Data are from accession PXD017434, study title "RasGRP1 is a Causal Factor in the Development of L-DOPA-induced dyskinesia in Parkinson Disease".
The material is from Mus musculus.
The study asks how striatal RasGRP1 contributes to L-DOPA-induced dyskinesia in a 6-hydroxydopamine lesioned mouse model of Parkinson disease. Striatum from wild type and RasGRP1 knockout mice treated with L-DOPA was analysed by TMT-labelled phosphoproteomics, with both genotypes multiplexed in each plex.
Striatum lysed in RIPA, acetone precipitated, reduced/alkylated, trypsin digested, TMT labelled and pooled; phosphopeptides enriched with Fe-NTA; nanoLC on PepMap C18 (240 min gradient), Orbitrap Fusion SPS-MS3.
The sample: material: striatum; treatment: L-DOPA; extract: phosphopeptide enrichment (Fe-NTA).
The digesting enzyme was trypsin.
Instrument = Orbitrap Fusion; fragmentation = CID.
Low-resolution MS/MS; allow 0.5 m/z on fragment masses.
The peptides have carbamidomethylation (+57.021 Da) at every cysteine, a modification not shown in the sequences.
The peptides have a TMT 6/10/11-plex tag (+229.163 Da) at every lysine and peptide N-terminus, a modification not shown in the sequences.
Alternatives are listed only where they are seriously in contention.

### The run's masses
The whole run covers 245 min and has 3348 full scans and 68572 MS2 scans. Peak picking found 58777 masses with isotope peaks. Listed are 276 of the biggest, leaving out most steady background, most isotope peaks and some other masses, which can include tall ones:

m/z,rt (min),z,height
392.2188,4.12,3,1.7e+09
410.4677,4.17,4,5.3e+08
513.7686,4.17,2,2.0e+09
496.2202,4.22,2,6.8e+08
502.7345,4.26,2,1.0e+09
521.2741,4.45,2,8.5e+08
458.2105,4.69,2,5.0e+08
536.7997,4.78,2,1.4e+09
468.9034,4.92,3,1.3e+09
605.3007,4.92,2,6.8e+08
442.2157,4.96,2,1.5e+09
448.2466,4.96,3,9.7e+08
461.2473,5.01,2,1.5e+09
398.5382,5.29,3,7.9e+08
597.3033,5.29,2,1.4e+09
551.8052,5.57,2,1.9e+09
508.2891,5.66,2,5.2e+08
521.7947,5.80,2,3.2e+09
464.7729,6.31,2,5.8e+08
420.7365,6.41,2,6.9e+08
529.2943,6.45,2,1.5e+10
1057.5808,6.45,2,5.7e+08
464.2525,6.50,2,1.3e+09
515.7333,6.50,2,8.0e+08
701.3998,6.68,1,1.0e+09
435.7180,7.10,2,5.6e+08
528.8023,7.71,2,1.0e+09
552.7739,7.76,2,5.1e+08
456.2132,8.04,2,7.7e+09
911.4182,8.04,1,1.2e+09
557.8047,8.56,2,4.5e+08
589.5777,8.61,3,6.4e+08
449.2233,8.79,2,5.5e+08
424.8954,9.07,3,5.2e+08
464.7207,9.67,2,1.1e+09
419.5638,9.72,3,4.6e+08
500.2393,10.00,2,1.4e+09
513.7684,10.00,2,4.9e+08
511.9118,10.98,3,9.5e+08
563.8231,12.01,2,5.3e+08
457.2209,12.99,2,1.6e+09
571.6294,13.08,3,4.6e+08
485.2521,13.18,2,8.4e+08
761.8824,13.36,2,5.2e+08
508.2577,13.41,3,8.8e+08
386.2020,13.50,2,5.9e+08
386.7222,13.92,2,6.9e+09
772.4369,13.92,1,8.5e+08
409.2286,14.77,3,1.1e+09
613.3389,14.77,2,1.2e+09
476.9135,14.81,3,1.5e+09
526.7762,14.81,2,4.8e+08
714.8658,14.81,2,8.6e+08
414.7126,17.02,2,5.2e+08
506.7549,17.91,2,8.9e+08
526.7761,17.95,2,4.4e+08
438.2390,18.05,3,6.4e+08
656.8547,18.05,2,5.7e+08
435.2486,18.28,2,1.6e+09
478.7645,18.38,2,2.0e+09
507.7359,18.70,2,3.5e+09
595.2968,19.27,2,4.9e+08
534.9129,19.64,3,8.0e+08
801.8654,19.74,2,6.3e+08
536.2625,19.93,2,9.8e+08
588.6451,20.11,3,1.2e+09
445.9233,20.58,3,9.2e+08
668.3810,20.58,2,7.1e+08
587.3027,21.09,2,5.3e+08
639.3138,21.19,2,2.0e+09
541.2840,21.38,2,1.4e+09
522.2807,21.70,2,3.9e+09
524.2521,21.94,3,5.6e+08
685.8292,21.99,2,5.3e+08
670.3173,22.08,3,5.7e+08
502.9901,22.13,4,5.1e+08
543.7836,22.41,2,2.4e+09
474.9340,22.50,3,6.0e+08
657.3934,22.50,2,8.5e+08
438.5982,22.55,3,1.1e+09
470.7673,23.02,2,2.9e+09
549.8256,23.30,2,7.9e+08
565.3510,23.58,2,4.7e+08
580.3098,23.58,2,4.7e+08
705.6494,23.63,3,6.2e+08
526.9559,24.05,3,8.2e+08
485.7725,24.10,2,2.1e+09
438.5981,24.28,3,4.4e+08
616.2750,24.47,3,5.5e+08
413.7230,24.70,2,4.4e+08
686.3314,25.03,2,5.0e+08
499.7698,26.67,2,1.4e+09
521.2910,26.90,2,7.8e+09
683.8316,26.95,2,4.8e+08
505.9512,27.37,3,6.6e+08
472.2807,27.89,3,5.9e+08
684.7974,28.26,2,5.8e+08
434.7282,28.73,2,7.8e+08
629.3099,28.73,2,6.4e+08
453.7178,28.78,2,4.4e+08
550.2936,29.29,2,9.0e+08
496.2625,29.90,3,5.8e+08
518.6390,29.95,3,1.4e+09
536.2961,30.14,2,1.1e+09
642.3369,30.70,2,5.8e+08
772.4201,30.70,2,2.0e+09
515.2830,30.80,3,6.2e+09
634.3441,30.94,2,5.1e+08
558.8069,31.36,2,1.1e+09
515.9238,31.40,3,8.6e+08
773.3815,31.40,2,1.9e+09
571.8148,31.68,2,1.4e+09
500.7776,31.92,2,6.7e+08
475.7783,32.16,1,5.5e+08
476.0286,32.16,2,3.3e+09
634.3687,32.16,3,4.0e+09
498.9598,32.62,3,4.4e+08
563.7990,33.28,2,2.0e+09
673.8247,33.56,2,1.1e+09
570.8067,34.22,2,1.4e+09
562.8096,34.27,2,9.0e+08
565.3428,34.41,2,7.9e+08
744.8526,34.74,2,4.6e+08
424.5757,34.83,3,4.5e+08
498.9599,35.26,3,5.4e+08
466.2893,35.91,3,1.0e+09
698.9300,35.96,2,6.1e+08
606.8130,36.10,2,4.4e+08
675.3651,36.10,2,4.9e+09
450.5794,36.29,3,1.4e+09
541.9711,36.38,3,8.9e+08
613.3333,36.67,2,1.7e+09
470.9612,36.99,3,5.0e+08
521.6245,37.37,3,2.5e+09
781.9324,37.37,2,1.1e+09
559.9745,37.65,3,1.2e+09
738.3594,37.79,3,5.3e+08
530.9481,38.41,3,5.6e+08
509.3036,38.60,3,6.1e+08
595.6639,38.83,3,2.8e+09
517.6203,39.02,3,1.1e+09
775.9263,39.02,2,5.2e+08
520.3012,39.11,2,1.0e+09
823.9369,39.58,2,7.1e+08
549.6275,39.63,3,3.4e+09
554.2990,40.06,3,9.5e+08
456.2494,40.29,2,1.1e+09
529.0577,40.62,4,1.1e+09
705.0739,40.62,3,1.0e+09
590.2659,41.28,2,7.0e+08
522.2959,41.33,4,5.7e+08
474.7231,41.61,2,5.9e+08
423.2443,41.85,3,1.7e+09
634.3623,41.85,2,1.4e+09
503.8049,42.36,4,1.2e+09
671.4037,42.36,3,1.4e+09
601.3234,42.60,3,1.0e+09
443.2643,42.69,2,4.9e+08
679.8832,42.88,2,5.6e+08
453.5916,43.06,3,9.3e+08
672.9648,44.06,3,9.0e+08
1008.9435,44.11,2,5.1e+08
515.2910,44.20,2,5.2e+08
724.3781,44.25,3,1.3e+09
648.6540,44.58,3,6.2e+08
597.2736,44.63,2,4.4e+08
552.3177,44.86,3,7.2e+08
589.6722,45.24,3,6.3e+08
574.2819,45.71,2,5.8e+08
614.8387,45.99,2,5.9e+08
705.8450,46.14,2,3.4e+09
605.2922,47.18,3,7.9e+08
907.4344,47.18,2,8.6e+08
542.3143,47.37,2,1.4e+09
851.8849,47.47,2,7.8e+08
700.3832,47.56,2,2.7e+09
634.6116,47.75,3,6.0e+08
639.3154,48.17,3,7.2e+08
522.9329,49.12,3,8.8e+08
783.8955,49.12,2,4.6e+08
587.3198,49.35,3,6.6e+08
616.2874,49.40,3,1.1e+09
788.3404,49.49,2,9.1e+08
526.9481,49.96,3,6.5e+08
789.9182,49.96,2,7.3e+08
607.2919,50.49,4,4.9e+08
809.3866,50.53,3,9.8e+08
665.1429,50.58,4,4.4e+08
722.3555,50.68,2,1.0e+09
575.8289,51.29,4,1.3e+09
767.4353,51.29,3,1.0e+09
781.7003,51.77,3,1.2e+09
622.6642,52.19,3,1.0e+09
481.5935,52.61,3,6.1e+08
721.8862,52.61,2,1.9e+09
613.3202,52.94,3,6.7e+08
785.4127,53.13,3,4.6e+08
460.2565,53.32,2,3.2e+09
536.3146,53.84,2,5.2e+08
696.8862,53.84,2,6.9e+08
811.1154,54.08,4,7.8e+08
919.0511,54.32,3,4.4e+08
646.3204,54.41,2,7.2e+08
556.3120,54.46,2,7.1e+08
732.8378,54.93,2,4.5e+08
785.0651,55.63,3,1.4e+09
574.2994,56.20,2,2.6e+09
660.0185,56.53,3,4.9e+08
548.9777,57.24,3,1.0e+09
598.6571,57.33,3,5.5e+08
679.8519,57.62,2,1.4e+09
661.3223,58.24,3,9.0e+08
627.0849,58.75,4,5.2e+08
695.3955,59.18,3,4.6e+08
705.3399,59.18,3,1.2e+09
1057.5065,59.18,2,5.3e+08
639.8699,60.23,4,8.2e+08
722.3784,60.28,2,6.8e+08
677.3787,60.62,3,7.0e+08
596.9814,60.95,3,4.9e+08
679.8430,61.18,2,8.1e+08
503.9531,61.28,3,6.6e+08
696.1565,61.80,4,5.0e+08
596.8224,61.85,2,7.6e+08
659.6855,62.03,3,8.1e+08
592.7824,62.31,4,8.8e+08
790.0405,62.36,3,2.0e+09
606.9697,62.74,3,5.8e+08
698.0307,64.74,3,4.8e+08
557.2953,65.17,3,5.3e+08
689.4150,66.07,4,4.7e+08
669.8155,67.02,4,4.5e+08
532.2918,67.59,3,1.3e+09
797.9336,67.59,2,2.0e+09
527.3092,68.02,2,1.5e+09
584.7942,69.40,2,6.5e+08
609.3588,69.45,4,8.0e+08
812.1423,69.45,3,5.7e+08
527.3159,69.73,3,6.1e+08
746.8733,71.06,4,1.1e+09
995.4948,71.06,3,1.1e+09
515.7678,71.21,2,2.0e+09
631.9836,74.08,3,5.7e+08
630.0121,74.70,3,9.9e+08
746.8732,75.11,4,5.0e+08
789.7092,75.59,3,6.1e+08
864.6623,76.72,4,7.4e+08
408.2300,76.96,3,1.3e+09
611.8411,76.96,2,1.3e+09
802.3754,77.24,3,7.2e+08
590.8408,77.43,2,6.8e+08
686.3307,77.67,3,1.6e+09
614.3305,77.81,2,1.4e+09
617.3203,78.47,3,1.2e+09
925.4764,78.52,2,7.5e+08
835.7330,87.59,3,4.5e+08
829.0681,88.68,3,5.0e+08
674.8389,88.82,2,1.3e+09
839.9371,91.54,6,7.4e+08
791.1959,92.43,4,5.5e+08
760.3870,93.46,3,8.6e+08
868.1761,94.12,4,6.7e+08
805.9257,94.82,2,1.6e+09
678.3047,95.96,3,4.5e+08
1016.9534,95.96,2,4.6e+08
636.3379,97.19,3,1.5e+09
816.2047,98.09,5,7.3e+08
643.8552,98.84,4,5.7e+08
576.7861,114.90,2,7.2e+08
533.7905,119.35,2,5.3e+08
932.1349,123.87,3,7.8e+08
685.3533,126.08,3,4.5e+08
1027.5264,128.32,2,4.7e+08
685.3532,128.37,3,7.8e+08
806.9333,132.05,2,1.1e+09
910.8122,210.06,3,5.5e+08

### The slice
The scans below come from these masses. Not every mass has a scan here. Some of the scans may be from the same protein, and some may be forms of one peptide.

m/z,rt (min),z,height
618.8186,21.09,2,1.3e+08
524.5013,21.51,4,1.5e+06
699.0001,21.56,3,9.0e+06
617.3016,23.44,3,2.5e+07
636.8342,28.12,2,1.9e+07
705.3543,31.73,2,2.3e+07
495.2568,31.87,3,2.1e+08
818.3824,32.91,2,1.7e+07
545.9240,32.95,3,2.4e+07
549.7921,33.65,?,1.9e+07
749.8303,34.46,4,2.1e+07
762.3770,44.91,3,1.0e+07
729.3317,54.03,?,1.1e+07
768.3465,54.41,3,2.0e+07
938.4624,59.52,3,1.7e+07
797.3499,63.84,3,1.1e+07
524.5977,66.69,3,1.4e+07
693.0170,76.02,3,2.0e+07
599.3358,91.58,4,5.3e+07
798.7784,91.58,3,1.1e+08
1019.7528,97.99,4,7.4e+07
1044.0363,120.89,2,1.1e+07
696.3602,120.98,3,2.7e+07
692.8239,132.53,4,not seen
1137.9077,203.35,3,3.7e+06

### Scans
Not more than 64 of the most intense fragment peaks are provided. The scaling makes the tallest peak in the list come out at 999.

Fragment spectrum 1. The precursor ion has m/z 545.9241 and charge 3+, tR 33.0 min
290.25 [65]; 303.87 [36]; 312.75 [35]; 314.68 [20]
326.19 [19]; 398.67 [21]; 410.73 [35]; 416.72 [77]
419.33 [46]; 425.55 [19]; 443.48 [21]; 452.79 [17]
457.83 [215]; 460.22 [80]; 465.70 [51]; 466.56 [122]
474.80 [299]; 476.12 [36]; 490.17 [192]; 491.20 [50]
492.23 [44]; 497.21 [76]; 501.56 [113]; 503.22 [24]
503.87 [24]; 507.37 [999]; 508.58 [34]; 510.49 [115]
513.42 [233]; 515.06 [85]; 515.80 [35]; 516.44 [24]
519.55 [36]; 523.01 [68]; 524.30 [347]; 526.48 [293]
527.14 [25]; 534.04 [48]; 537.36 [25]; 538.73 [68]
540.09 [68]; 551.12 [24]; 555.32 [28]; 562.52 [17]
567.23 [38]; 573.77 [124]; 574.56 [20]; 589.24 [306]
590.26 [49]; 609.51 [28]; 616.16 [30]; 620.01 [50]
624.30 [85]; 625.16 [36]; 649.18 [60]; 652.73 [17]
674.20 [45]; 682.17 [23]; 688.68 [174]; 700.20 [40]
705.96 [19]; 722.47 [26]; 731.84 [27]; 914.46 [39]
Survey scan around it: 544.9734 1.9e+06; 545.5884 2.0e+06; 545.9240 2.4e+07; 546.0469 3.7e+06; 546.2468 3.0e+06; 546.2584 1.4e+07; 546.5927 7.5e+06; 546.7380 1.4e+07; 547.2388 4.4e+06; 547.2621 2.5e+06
Interpretation: HTSS[Phospho]PEVVAEDR, probability 95%
Protein: Rho family-interacting cell polarization regulator 1 (Ripor1, Q68FE6)
Annotated peaks:
mz,ion
290.25,y2
419.33,y3
490.17,y4
589.24,y5
914.46,y8
457.83,y8^2+
555.32,b3
474.80,b6^2+
524.30,b7^2+
573.77,b8^2+
609.51,b9^2+
537.36,b3-H2O
624.30,b4-H3PO4
312.75,b4-H3PO4^2+
513.42,parent-H3PO4^3+
491.20,y4 isotope
590.26,y5 isotope

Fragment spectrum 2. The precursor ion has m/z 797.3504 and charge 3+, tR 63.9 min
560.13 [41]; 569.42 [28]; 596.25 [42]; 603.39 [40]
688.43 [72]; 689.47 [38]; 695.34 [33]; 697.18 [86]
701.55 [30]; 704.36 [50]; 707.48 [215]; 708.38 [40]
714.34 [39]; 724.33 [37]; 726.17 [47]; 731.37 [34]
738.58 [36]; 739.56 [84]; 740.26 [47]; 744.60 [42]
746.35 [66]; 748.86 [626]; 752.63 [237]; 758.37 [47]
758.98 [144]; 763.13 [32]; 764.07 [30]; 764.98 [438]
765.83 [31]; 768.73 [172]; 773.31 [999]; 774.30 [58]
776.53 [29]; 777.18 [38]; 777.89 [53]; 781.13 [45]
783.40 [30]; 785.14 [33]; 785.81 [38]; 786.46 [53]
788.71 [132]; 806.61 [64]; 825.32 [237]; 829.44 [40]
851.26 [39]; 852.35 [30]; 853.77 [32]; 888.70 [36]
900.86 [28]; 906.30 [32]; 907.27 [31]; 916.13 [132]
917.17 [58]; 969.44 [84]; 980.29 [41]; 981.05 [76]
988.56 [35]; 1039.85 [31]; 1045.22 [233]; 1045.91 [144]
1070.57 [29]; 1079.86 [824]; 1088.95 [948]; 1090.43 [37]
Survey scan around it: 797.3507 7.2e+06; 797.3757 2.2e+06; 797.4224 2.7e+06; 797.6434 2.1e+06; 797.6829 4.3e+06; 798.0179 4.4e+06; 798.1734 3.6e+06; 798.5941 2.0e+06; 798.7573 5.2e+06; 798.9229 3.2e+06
Interpretation: AAQS[Phospho]PQQHSSGDPTEEESPV, probability 30%; or AAQSPQQHSS[Phospho]GDPTEEESPV, probability 25%; or AAQSPQQHS[Phospho]SGDPTEEESPV, probability 15%; or AAQSPQQHSSGDPT[Phospho]EEESPV, probability 10%
Protein: Monocarboxylate transporter 1 (Slc16a1, P53986), if the peptide is right
Annotated peaks (top candidate):
mz,ion
1045.91,y19^2+
752.63,b12^2+
916.13,b15^2+
1045.22,b17^2+
1088.95,b18^2+
569.42,b4-H3PO4
764.98,parent-H3PO4^3+

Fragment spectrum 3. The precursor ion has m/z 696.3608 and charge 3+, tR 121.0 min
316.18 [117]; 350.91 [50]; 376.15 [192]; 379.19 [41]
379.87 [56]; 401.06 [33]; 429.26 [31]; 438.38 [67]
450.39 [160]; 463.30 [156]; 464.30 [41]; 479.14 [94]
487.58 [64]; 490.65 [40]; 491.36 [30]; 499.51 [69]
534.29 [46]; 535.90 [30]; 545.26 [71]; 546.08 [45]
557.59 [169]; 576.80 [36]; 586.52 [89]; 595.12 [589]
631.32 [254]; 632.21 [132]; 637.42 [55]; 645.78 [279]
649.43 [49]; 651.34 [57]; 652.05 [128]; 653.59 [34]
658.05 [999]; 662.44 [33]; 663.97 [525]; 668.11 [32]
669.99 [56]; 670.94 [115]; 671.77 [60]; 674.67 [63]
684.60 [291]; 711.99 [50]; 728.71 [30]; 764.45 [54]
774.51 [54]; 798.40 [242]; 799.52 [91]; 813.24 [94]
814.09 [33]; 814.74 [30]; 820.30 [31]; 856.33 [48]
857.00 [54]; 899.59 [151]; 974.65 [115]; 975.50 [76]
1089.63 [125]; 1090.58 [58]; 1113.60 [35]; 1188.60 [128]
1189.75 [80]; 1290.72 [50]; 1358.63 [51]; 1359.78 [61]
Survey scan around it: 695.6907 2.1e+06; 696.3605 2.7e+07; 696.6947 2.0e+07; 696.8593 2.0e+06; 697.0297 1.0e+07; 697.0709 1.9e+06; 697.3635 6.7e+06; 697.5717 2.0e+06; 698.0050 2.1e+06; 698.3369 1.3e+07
Interpretation: ADASSLTVDVTS[Phospho]PASK, probability 99%
Protein: Golgi reassembly-stacking protein 2 (Gorasp2, Q99JX3)
Annotated peaks:
mz,ion
376.15,y1
463.30,y2
534.29,y3
631.32,y4
316.18,y4^2+
798.40,y5
899.59,y6
450.39,y6^2+
1113.60,y8
557.59,y8^2+
774.51,b6
974.65,b8
1089.63,b9
545.26,b9^2+
1188.60,b10
595.12,b10^2+
645.78,b11^2+
813.24,b14^2+
350.91,y5-H3PO4^2+
1358.63,b12-H3PO4
663.97,parent-H3PO4^3+
464.30,y2 isotope
632.21,y4 isotope
799.52,y5 isotope
975.50,b8 isotope
1090.58,b9 isotope
1189.75,b10 isotope

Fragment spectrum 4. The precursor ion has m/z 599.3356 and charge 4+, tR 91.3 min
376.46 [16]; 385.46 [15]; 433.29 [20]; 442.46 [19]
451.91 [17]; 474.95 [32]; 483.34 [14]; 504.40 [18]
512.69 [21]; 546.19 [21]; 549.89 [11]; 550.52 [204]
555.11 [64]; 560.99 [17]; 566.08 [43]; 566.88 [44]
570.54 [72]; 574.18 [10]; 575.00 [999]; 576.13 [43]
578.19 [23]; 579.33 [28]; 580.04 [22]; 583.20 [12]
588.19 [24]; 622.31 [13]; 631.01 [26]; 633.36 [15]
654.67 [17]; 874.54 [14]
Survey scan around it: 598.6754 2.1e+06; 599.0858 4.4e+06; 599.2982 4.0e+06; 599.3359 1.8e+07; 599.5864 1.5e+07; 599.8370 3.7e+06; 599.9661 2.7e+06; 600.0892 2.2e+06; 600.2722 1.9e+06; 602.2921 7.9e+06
Interpretation: LKS[Phospho]KES[Phospho]LQEAGK, probability 99%
Protein: Monocarboxylate transporter 1 (Slc16a1, P53986)
Annotated peaks:
mz,ion
874.54,y6
575.00,parent-H3PO4^4+

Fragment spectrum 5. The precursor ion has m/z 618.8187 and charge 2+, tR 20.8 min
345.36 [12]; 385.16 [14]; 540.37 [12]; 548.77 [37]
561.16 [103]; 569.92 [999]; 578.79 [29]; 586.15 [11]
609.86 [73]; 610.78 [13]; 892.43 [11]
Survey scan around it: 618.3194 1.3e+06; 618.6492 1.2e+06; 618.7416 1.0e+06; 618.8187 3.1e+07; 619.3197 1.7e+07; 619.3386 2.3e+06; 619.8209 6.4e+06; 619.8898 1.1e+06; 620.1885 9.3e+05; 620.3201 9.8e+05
Interpretation: DRS[Phospho]PSPLR, probability 50%; or DRSPS[Phospho]PLR, probability 40%
Protein: Calcium-regulated heat stable protein 1 (Carhsp1, Q9CR86)
Annotated peaks (top candidate):
mz,ion
385.16,y3
569.92,parent-H3PO4^2+
609.86,parent-H2O^2+

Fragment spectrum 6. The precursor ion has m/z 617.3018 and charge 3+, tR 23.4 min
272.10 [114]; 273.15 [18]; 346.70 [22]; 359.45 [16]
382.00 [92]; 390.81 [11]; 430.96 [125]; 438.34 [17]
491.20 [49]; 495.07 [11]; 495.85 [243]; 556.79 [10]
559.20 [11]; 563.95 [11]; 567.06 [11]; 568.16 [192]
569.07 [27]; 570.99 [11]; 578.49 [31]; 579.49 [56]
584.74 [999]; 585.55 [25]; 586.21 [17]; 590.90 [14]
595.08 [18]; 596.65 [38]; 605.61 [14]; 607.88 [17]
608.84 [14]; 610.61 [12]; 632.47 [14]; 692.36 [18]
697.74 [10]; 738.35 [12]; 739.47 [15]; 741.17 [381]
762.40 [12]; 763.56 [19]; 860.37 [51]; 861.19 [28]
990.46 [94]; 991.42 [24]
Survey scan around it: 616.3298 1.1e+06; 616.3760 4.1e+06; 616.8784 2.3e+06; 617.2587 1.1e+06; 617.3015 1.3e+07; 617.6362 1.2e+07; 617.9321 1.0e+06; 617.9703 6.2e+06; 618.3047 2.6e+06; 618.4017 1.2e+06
Interpretation: EPPGGAHDPAPRS[Phospho]PR, probability 99%
Protein: Voltage-dependent P/Q-type calcium channel subunit alpha-1A (Cacna1a, P97445)
Annotated peaks:
mz,ion
272.10,y2
346.70,y5^2+
860.37,y7
430.96,y7^2+
990.46,b8
495.85,b8^2+
741.17,b13-H3PO4^2+
382.00,y7-H3PO4^2+ or y6^2+
584.74,parent-H3PO4^3+
861.19,y7 isotope
991.42,b8 isotope

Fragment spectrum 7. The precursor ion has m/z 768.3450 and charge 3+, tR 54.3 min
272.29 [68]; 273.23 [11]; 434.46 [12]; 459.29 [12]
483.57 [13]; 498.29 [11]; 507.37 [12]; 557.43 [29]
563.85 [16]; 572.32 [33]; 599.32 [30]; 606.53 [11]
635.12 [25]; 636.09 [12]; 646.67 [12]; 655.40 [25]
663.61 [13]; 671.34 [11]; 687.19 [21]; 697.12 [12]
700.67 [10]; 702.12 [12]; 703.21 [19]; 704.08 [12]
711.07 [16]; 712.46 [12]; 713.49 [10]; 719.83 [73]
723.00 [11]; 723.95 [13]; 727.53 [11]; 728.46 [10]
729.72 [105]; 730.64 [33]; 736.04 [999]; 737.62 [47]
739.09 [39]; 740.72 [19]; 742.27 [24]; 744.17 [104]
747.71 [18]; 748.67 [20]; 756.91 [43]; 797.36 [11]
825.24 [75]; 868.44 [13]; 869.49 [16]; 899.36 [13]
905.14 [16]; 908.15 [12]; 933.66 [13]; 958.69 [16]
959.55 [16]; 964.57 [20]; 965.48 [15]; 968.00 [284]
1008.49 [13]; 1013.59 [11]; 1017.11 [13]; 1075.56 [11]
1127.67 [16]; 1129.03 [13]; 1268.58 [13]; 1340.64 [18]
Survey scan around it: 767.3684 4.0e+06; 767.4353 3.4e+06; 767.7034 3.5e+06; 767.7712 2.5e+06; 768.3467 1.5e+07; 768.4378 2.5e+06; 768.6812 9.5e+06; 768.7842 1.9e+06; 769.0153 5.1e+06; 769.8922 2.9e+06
Interpretation: NNNPQSELAAAHGDSES[Phospho]PR, probability 90%; or NNNPQSELAAAHGDS[Phospho]ESPR, probability 5%
Protein: Sorbin and SH3 domain-containing protein 1 (Sorbs1, Q62417)
Annotated peaks (top candidate):
mz,ion
272.29,y2
655.40,y5
964.57,y8
572.32,b3
599.32,b9^2+
635.12,b10^2+
739.09,b12^2+
825.24,b14^2+
557.43,y5-H3PO4
729.72,y7-H3PO4 or b12-H2O^2+
736.04,parent-H3PO4^3+
965.48,y8 isotope

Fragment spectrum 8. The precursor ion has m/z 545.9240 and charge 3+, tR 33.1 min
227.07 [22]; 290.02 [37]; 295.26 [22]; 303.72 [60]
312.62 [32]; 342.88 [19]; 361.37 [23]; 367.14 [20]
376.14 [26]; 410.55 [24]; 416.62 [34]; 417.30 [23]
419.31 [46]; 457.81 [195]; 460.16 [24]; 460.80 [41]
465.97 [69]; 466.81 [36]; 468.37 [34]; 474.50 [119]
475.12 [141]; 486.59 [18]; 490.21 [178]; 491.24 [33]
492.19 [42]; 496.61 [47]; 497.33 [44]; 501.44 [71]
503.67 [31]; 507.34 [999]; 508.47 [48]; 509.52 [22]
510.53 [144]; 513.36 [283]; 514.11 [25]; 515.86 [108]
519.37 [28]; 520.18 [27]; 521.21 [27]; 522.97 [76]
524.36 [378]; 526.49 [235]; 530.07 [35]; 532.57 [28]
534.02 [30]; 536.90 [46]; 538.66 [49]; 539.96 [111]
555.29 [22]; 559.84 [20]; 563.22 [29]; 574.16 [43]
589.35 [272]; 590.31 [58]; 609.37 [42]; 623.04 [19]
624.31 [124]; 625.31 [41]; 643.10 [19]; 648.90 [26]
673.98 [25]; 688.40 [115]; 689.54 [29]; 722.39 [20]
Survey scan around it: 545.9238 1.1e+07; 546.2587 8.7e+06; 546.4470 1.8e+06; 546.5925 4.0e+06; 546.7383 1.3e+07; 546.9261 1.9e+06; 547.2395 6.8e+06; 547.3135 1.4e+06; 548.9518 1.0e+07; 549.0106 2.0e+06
Same precursor as scan 1 and at about the same time. The peaks in common include scan 1's b3, b7^2+, y3, y4, y5 and y8^2+.
Interpretation: HTSS[Phospho]PEVVAEDR, probability 90%; or HTS[Phospho]SPEVVAEDR, probability 5%
Protein: Rho family-interacting cell polarization regulator 1 (Ripor1, Q68FE6)
Annotated peaks (top candidate):
mz,ion
419.31,y3
490.21,y4
589.35,y5
688.40,y6
457.81,y8^2+
468.37,b2
555.29,b3
524.36,b7^2+
624.31,b4-H3PO4
475.12,b6^2+ or b7-H3PO4^2+
513.36,parent-H3PO4^3+
539.96,parent-H2O^3+
491.24,y4 isotope
590.31,y5 isotope
625.31,b4-H3PO4 isotope
689.54,y6 isotope

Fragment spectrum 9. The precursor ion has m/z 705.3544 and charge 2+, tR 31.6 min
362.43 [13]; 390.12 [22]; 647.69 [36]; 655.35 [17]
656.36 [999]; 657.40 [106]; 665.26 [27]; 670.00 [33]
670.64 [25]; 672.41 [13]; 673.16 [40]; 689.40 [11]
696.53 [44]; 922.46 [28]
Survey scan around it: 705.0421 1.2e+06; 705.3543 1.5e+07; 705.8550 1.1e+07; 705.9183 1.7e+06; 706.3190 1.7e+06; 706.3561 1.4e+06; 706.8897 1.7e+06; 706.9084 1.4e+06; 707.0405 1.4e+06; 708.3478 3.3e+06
Interpretation: CPS[Phospho]VSHGK, probability 70%; or CPSVS[Phospho]HGK, probability 20%
Protein: Regulator of G-protein signaling 9 (Rgs9, O54828)
Annotated peaks (top candidate):
mz,ion
390.12,b1
922.46,y7-H3PO4
655.35,b4-H3PO4
656.36,parent-H3PO4^2+
696.53,parent-H2O^2+

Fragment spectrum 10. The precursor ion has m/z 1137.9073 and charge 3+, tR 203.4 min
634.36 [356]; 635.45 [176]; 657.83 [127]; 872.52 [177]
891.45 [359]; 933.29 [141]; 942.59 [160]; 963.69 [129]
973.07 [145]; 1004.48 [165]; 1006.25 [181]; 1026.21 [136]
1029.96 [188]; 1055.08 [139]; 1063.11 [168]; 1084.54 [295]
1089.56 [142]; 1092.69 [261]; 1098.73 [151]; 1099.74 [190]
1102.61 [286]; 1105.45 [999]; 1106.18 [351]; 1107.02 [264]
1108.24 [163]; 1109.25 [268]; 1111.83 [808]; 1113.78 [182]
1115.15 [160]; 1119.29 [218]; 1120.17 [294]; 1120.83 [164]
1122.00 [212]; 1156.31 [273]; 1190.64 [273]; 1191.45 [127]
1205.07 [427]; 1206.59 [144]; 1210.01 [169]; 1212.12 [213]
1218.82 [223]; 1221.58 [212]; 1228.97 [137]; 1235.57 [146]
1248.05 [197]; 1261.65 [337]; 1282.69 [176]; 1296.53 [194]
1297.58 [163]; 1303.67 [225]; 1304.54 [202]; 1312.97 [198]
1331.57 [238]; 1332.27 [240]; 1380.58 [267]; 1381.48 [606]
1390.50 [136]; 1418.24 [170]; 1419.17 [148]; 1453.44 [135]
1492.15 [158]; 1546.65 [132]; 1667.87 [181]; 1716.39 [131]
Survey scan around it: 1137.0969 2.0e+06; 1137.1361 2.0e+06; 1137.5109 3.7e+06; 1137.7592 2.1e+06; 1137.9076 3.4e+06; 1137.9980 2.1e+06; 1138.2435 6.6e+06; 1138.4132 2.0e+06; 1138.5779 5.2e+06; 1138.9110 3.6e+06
Interpretation: SKT[Phospho]DLLNPEEAEDQLADIASVGSPFAR, probability 55%; or S[Phospho]KTDLLNPEEAEDQLADIASVGSPFAR, probability 35%
Protein: Voltage-dependent P/Q-type calcium channel subunit alpha-1A (Cacna1a, P97445)
Annotated peaks (top candidate):
mz,ion
634.36,y6
891.45,y9
1004.48,y10
1190.64,y12
1303.67,y13
1546.65,y15
1221.58,y23^2+
1055.08,b14^2+
1111.83,b15^2+
1205.07,b17^2+
1418.24,b22^2+
872.52,b4-H3PO4
1006.25,b14-H3PO4^2+
1212.12,b18-H3PO4^2+
1282.69,a7
1102.61,b15-H2O^2+ or y11-NH3
1105.45,parent-H3PO4^3+
635.45,y6 isotope
1191.45,y12 isotope
1304.54,y13 isotope

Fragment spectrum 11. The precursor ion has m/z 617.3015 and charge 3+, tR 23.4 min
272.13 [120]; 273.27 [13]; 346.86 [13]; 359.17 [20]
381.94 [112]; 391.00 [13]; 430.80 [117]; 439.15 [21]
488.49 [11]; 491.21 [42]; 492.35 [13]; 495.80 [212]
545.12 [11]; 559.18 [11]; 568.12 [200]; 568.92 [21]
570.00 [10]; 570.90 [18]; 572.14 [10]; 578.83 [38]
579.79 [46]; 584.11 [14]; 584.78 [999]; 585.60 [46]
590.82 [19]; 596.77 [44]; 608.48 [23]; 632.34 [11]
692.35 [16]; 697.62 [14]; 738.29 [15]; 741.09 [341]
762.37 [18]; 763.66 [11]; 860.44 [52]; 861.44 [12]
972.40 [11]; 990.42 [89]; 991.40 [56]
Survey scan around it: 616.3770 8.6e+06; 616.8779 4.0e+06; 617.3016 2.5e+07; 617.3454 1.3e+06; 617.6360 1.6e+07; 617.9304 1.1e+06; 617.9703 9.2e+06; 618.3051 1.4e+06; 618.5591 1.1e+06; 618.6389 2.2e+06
The same precursor as scan 6 and at about the same time. Shared peaks include scan 6's b8, b8^2+, y2, y7 and y7^2+.
Interpretation: EPPGGAHDPAPRS[Phospho]PR, probability 99%
Protein: Voltage-dependent P/Q-type calcium channel subunit alpha-1A (Cacna1a, P97445)
Annotated peaks:
mz,ion
272.13,y2
439.15,y3
860.44,y7
430.80,y7^2+
359.17,b1
990.42,b8
495.80,b8^2+
579.79,b10^2+
762.37,y7-H3PO4
741.09,b13-H3PO4^2+
584.78,parent-H3PO4^3+
861.44,y7 isotope
991.40,b8 isotope

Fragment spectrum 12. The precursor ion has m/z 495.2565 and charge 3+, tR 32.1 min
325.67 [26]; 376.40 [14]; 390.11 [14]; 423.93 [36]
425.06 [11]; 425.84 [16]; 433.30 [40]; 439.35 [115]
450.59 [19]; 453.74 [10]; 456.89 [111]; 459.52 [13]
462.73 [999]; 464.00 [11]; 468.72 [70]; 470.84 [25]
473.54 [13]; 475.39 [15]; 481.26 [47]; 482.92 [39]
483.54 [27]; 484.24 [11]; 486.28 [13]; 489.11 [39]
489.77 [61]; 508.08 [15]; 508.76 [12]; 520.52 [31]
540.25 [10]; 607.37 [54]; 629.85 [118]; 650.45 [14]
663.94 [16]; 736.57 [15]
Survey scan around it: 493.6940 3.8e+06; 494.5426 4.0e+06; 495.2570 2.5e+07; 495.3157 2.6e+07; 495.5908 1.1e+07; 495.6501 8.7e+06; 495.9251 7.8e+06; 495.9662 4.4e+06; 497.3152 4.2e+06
Interpretation: THS[Phospho]IESSGK, probability 80%; or T[Phospho]HSIESSGK, probability 20%
Protein: Dual specificity mitogen-activated protein kinase kinase 4 (Map2k4, P47809)
Annotated peaks (top candidate):
mz,ion
433.30,y2
520.52,y3
439.35,b5^2+
482.92,b6^2+
325.67,b4-H3PO4^2+
462.73,parent-H3PO4^3+

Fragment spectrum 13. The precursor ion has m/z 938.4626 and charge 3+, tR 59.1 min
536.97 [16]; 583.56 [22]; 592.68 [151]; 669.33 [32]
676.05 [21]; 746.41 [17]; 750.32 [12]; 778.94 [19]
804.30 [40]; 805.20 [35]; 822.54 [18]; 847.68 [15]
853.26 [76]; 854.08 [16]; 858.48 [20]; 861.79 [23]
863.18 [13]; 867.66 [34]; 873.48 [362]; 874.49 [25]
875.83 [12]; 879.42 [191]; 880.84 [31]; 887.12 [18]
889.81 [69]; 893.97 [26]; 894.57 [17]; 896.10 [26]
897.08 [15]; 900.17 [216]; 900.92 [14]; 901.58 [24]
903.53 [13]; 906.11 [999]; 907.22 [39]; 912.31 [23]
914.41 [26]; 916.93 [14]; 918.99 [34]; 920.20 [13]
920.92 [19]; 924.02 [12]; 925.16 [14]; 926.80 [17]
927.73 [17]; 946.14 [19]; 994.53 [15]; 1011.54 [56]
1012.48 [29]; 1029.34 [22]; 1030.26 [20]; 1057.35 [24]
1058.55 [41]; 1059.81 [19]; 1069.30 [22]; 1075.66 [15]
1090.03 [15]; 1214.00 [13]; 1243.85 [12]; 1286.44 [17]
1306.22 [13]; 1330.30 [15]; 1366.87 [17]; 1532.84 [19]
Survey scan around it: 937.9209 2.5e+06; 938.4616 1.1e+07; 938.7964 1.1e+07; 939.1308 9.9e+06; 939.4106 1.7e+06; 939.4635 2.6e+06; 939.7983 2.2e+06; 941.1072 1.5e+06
Interpretation: GTPSSS[Phospho]PVSPQES[Phospho]PKHESK, probability 35%; or GT[Phospho]PSSSPVSPQES[Phospho]PKHESK, probability 15%; or GTPSSS[Phospho]PVSPQESPKHES[Phospho]K, probability 10%; or GTPS[Phospho]SSPVSPQES[Phospho]PKHESK, probability 10%
Protein: Sorbin and SH3 domain-containing protein 1 (Sorbs1, Q62417), if the peptide is right
Annotated peaks (top candidate):
mz,ion
676.05,y7^2+
853.26,y10^2+
1029.34,y14-H3PO4^2+
1011.54,b9-H3PO4
906.11,parent-H3PO4^3+
1012.48,b9-H3PO4 isotope

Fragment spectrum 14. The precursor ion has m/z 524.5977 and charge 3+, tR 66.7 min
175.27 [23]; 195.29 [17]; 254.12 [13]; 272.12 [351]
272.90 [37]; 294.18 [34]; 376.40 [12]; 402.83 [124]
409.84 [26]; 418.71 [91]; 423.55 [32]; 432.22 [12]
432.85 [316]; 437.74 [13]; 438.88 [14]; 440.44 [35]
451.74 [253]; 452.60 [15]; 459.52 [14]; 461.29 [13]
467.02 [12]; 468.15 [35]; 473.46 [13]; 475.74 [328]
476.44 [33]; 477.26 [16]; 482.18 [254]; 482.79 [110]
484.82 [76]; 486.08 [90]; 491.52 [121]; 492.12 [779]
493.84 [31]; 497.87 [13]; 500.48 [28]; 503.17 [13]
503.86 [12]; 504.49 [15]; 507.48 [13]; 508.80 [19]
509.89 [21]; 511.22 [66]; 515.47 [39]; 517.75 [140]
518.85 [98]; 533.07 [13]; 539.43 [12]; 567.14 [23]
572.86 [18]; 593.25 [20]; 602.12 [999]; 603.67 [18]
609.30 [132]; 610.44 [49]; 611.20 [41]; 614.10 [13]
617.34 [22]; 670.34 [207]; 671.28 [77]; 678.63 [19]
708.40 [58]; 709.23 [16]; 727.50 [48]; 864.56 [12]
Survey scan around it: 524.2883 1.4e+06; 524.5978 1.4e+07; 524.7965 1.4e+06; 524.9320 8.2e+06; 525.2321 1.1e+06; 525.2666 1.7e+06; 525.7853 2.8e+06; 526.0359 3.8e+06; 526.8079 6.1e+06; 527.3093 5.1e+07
Interpretation: DLPDGHVAVS[Phospho]PR, probability 99%
Protein: Isoform 10 of Calmodulin-regulated spectrin-associated protein 3 (Camsap3, Q80VC9-10)
Annotated peaks:
mz,ion
175.27,y1
272.12,y2
609.30,y5
708.40,y6
451.74,y8^2+
670.34,b4
727.50,b5
432.85,b6^2+
482.18,b7^2+
517.75,b8^2+
511.22,y5-H3PO4
402.83,y8-H3PO4^2+
602.12,b10-H3PO4^2+
492.12,parent-H3PO4^3+
671.28,b4 isotope
709.23,y6 isotope

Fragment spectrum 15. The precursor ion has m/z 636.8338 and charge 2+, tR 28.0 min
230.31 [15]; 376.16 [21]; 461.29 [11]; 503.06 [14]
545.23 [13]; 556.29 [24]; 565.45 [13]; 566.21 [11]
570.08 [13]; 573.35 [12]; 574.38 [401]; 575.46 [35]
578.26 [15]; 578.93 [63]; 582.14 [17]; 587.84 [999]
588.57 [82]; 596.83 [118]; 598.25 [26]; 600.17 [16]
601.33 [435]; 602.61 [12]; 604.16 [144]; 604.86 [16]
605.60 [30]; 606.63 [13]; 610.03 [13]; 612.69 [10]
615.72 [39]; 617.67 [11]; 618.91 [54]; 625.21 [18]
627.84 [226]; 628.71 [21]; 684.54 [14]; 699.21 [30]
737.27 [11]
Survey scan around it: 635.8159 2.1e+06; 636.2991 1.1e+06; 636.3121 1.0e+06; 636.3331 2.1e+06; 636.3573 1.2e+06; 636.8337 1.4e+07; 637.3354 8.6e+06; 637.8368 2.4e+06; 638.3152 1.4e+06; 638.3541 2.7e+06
Interpretation: SGSGT[Phospho]PTK, probability 75%; or SGS[Phospho]GTPTK, probability 5%
Protein: Isoform 3 of Fibroblast growth factor 13 (Fgf13, P70377-3) (or a close relative), if the peptide is right
Annotated peaks (top candidate):
mz,ion
376.16,y1
574.38,y3
699.21,b5
556.29,y3-H2O
601.33,b5-H3PO4
587.84,parent-H3PO4^2+
627.84,parent-H2O^2+
575.46,y3 isotope

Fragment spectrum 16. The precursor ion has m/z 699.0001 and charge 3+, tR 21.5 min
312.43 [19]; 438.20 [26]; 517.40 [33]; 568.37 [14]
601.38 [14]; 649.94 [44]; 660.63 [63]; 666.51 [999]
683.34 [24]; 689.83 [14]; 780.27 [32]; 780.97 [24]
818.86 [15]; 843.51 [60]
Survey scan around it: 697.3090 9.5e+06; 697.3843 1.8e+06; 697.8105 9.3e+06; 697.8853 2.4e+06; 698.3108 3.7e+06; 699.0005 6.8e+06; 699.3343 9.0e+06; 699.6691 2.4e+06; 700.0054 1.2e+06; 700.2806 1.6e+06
Interpretation: ETSKEPAEGGDGS[Phospho]HR, probability 90%
Protein: Synaptic vesicle membrane protein VAT-1 homolog-like (Vat1l, Q80TB8)
Annotated peaks:
mz,ion
517.40,b5^2+
780.27,b11^2+
438.20,y4-H3PO4
843.51,b13-H3PO4^2+
666.51,parent-H3PO4^3+

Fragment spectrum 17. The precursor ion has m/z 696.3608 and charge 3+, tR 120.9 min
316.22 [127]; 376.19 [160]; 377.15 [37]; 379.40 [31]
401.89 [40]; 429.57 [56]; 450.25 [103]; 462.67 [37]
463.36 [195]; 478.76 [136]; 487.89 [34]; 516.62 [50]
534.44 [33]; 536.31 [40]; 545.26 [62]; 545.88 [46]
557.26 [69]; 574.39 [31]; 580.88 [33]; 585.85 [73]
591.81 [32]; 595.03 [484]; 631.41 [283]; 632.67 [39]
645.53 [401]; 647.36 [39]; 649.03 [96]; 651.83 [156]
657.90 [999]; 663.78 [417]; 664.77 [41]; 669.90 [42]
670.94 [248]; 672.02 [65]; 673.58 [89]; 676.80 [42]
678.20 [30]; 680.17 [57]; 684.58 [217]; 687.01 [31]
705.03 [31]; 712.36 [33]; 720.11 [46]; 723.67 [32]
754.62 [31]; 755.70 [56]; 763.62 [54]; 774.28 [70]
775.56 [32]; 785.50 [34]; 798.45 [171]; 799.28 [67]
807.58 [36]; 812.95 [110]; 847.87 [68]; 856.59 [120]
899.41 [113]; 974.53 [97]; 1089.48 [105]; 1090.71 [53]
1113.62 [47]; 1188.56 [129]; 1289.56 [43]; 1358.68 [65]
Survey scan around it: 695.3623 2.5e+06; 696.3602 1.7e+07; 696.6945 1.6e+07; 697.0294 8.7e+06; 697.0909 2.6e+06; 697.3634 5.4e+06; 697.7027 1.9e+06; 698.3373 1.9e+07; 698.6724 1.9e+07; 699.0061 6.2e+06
Same precursor as scan 3 and at about the same time. Shared peaks include that scan's y2, y3, y4, y4^2+, y5, y6, y6^2+ and y8.
Interpretation: ADASSLTVDVTS[Phospho]PASK, probability 99%
Protein: Golgi reassembly-stacking protein 2 (Gorasp2, Q99JX3)
Annotated peaks:
mz,ion
376.19,y1
463.36,y2
534.44,y3
631.41,y4
316.22,y4^2+
798.45,y5
899.41,y6
450.25,y6^2+
1113.62,y8
574.39,b4
774.28,b6
974.53,b8
487.89,b8^2+
1089.48,b9
545.26,b9^2+
1188.56,b10
595.03,b10^2+
1289.56,b11
645.53,b11^2+
812.95,b14^2+
856.59,b15^2+
478.76,b8-H2O^2+
536.31,b9-H2O^2+
585.85,b10-H2O^2+
1358.68,b12-H3PO4
807.58,b15-H3PO4^2+
663.78,parent-H3PO4^3+
377.15,y1 isotope
799.28,y5 isotope

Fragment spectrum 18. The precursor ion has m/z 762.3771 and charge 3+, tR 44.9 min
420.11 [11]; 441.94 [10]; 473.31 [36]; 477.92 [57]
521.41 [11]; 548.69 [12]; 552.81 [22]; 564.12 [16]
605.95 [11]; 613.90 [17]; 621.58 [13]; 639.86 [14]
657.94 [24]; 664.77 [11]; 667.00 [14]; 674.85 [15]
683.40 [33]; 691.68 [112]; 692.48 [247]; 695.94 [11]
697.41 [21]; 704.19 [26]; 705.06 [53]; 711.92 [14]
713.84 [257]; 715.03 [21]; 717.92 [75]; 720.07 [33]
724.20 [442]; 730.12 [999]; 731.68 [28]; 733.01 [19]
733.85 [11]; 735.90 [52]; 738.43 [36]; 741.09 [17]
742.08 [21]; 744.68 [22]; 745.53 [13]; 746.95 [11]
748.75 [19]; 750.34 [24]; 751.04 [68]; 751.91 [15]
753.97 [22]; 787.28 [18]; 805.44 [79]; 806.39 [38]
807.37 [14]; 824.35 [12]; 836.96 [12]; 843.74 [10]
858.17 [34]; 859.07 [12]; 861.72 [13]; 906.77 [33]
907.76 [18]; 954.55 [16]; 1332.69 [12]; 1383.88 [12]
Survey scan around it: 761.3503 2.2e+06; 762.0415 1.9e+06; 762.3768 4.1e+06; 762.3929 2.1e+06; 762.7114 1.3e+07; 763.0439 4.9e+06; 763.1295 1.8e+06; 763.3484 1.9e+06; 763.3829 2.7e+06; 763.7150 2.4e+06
Interpretation: VQRPEDASGGSS[Phospho]PSGTSK, probability 65%; or VQRPEDASGGS[Phospho]SPSGTSK, probability 20%
Protein: Ena/VASP-like protein (Evl, P70429)
Annotated peaks (top candidate):
mz,ion
805.44,y6
724.20,y13^2+
692.48,b4-H2O
691.68,b12-H3PO4^2+
906.77,b17-H3PO4^2+
730.12,parent-H3PO4^3+
806.39,y6 isotope

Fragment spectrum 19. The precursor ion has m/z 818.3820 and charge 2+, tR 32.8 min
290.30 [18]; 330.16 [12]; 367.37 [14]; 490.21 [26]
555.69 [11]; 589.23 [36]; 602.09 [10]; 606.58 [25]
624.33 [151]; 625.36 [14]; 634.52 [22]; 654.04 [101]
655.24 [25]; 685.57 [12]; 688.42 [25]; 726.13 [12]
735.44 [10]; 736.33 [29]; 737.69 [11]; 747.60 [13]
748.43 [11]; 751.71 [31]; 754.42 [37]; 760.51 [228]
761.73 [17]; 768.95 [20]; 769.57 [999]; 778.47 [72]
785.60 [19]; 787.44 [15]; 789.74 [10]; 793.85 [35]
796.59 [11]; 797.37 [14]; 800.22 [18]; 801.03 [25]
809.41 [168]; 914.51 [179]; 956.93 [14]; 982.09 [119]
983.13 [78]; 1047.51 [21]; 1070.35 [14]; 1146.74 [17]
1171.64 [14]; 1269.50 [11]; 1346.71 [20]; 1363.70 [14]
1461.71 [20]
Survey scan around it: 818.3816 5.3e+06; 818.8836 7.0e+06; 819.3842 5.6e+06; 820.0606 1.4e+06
The same neutral mass as scan 8, at another charge and at about the same time. The peaks in common include that scan's y4, y5 and y6.
Interpretation: HTSS[Phospho]PEVVAEDR, probability 95%
Protein: Rho family-interacting cell polarization regulator 1 (Ripor1, Q68FE6)
Annotated peaks:
mz,ion
490.21,y4
589.23,y5
688.42,y6
914.51,y8
1047.51,b7
1346.71,b10
1461.71,b11
1171.64,y11-H3PO4
624.33,b4-H3PO4
1363.70,b11-H3PO4
769.57,parent-H3PO4^2+
809.41,parent-H2O^2+
625.36,b4-H3PO4 isotope

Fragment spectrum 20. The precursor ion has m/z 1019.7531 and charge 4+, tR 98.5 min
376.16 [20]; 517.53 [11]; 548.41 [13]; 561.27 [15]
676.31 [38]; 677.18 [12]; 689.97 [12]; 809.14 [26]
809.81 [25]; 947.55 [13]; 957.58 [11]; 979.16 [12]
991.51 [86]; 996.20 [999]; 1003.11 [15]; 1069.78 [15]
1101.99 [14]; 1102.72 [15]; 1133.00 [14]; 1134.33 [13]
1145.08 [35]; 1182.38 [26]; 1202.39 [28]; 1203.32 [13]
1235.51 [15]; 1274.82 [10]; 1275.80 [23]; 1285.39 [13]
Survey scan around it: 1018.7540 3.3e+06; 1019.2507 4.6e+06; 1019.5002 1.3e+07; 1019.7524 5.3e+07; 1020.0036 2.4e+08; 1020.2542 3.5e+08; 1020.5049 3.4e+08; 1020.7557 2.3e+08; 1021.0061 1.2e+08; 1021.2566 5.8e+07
Interpretation: unknown

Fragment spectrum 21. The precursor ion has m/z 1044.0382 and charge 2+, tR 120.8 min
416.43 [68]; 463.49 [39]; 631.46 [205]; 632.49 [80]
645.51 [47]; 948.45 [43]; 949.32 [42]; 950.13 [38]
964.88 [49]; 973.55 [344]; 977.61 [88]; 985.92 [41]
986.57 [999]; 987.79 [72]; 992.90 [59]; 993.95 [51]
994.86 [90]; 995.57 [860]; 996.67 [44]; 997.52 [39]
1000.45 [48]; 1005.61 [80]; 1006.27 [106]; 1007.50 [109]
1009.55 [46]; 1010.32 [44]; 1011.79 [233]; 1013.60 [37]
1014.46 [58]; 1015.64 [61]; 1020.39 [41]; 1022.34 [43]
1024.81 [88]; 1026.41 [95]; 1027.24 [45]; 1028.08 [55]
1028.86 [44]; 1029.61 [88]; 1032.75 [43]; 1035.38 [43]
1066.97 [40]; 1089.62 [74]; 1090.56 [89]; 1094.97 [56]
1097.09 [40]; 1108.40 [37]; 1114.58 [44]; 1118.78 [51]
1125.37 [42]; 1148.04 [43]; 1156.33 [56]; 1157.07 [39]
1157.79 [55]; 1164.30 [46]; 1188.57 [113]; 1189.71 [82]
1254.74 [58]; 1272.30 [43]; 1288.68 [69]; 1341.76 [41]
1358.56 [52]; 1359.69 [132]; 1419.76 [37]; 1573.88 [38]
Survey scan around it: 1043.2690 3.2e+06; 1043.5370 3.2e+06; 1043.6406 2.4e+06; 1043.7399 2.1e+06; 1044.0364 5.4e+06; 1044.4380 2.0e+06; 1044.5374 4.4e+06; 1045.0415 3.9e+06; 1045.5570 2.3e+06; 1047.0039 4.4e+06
Same neutral mass as scan 3, at another charge and at about the same time. Shared peaks include that scan's b9, b10, y2 and y4.
Interpretation: ADASSLTVDVTS[Phospho]PASK, probability 80%; or ADASSLTVDVT[Phospho]SPASK, probability 10%
Protein: Golgi reassembly-stacking protein 2 (Gorasp2, Q99JX3)
Annotated peaks (top candidate):
mz,ion
463.49,y2
631.46,y4
416.43,b2
1089.62,b9
1188.57,b10
1015.64,y8-H3PO4
1114.58,y9-H3PO4
1573.88,y14-H3PO4
1358.56,b12-H3PO4
994.86,parent-H3PO4^2+
632.49,y4 isotope
1189.71,b10 isotope

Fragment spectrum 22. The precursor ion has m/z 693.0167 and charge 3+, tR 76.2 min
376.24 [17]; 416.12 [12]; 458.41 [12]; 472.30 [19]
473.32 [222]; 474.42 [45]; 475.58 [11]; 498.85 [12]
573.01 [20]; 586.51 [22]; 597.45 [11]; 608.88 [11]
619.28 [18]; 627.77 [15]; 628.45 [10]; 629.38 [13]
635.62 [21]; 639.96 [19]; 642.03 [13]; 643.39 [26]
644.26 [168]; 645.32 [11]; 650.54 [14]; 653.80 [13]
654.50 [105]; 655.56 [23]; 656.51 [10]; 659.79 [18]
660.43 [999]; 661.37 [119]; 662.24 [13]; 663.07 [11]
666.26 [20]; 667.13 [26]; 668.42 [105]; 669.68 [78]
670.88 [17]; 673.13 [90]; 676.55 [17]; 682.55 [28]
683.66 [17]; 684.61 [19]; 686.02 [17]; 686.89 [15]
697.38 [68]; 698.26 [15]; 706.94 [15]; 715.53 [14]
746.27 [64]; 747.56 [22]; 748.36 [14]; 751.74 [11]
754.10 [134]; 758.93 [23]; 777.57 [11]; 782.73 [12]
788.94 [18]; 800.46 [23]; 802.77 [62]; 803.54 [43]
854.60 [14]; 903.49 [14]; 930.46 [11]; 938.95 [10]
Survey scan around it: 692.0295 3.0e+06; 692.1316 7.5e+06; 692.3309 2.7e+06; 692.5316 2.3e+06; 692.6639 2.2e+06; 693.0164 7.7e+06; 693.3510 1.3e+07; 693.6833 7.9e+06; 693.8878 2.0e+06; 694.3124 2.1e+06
Interpretation: GELGAS[Phospho]QEGSEHIPK, probability 75%; or GELGASQEGS[Phospho]EHIPK, probability 25%
Protein: Sorbin and SH3 domain-containing protein 1 (Sorbs1, Q62417)
Annotated peaks (top candidate):
mz,ion
473.32,y2
754.10,b13-H3PO4^2+
660.43,parent-H3PO4^3+
474.42,y2 isotope

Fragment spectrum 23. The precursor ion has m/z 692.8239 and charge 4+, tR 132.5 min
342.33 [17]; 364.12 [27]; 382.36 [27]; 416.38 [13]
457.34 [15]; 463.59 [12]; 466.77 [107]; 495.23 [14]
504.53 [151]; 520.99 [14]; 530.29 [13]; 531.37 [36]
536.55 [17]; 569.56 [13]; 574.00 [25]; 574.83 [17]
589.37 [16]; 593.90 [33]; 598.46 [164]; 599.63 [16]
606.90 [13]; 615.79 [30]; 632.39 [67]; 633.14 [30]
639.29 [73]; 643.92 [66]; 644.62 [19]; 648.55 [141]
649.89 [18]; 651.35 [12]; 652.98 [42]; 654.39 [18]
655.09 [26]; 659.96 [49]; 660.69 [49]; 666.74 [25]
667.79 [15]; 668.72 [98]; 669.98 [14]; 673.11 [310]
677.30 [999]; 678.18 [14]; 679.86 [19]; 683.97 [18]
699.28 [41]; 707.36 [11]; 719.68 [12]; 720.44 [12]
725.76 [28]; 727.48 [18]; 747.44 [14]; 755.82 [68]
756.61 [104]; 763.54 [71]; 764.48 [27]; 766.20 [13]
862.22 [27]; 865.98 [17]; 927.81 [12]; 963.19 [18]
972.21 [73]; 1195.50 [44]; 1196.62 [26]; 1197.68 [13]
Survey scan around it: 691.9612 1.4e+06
Interpretation: unknown

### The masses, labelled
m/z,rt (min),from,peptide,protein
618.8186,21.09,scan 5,DRS[Phospho]PSPLR (site uncertain),Carhsp1
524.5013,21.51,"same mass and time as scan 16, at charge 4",ETSKEPAEGGDGS[Phospho]HR,Vat1l
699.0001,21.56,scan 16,ETSKEPAEGGDGS[Phospho]HR,Vat1l
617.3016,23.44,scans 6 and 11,EPPGGAHDPAPRS[Phospho]PR,Cacna1a
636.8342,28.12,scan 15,SGSGT[Phospho]PTK (uncertain),"Fgf13 (or a close relative), if the peptide is right"
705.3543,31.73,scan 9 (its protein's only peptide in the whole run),CPS[Phospho]VSHGK (site uncertain),Rgs9 (rests on one peptide)
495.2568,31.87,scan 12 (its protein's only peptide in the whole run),THS[Phospho]IESSGK (site uncertain),Map2k4 (rests on one peptide)
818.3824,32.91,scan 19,HTSS[Phospho]PEVVAEDR,Ripor1
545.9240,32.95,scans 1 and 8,HTSS[Phospho]PEVVAEDR,Ripor1
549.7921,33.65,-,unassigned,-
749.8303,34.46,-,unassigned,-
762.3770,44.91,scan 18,VQRPEDASGGSS[Phospho]PSGTSK (site uncertain),Evl
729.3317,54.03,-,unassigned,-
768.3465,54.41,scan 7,NNNPQSELAAAHGDSES[Phospho]PR (site uncertain),Sorbs1
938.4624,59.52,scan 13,GTPSSS[Phospho]PVSPQES[Phospho]PKHESK (only a guess),"Sorbs1, if the peptide is right"
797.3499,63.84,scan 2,AAQS[Phospho]PQQHSSGDPTEEESPV (only a guess),"Slc16a1, if the peptide is right"
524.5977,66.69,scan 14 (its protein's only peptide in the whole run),DLPDGHVAVS[Phospho]PR,Camsap3 (rests on one peptide)
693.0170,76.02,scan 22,GELGAS[Phospho]QEGSEHIPK (site uncertain),Sorbs1
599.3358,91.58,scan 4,LKS[Phospho]KES[Phospho]LQEAGK,Slc16a1
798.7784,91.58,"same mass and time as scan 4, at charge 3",LKS[Phospho]KES[Phospho]LQEAGK,Slc16a1
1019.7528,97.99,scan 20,unassigned,-
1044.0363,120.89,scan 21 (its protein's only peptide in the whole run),ADASSLTVDVTS[Phospho]PASK (site uncertain),Gorasp2 (rests on one peptide)
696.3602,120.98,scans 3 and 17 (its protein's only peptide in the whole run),ADASSLTVDVTS[Phospho]PASK,Gorasp2 (rests on one peptide)
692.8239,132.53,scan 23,unassigned,-
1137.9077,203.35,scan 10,SKT[Phospho]DLLNPEEAEDQLADIASVGSPFAR (site uncertain),Cacna1a

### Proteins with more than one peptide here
- Scans 6, 10 and 11: 2 peptides of Voltage-dependent P/Q-type calcium channel subunit alpha-1A (Cacna1a, P97445). These scans cover residues 431-457 and 2306-2320 of its 2368 residues.
- Scans 7 and 22: 2 peptides of Sorbin and SH3 domain-containing protein 1 (Sorbs1, Q62417). These scans cover residues 661-675 and 953-971 of its 1290 residues. Scan 13 may belong here too.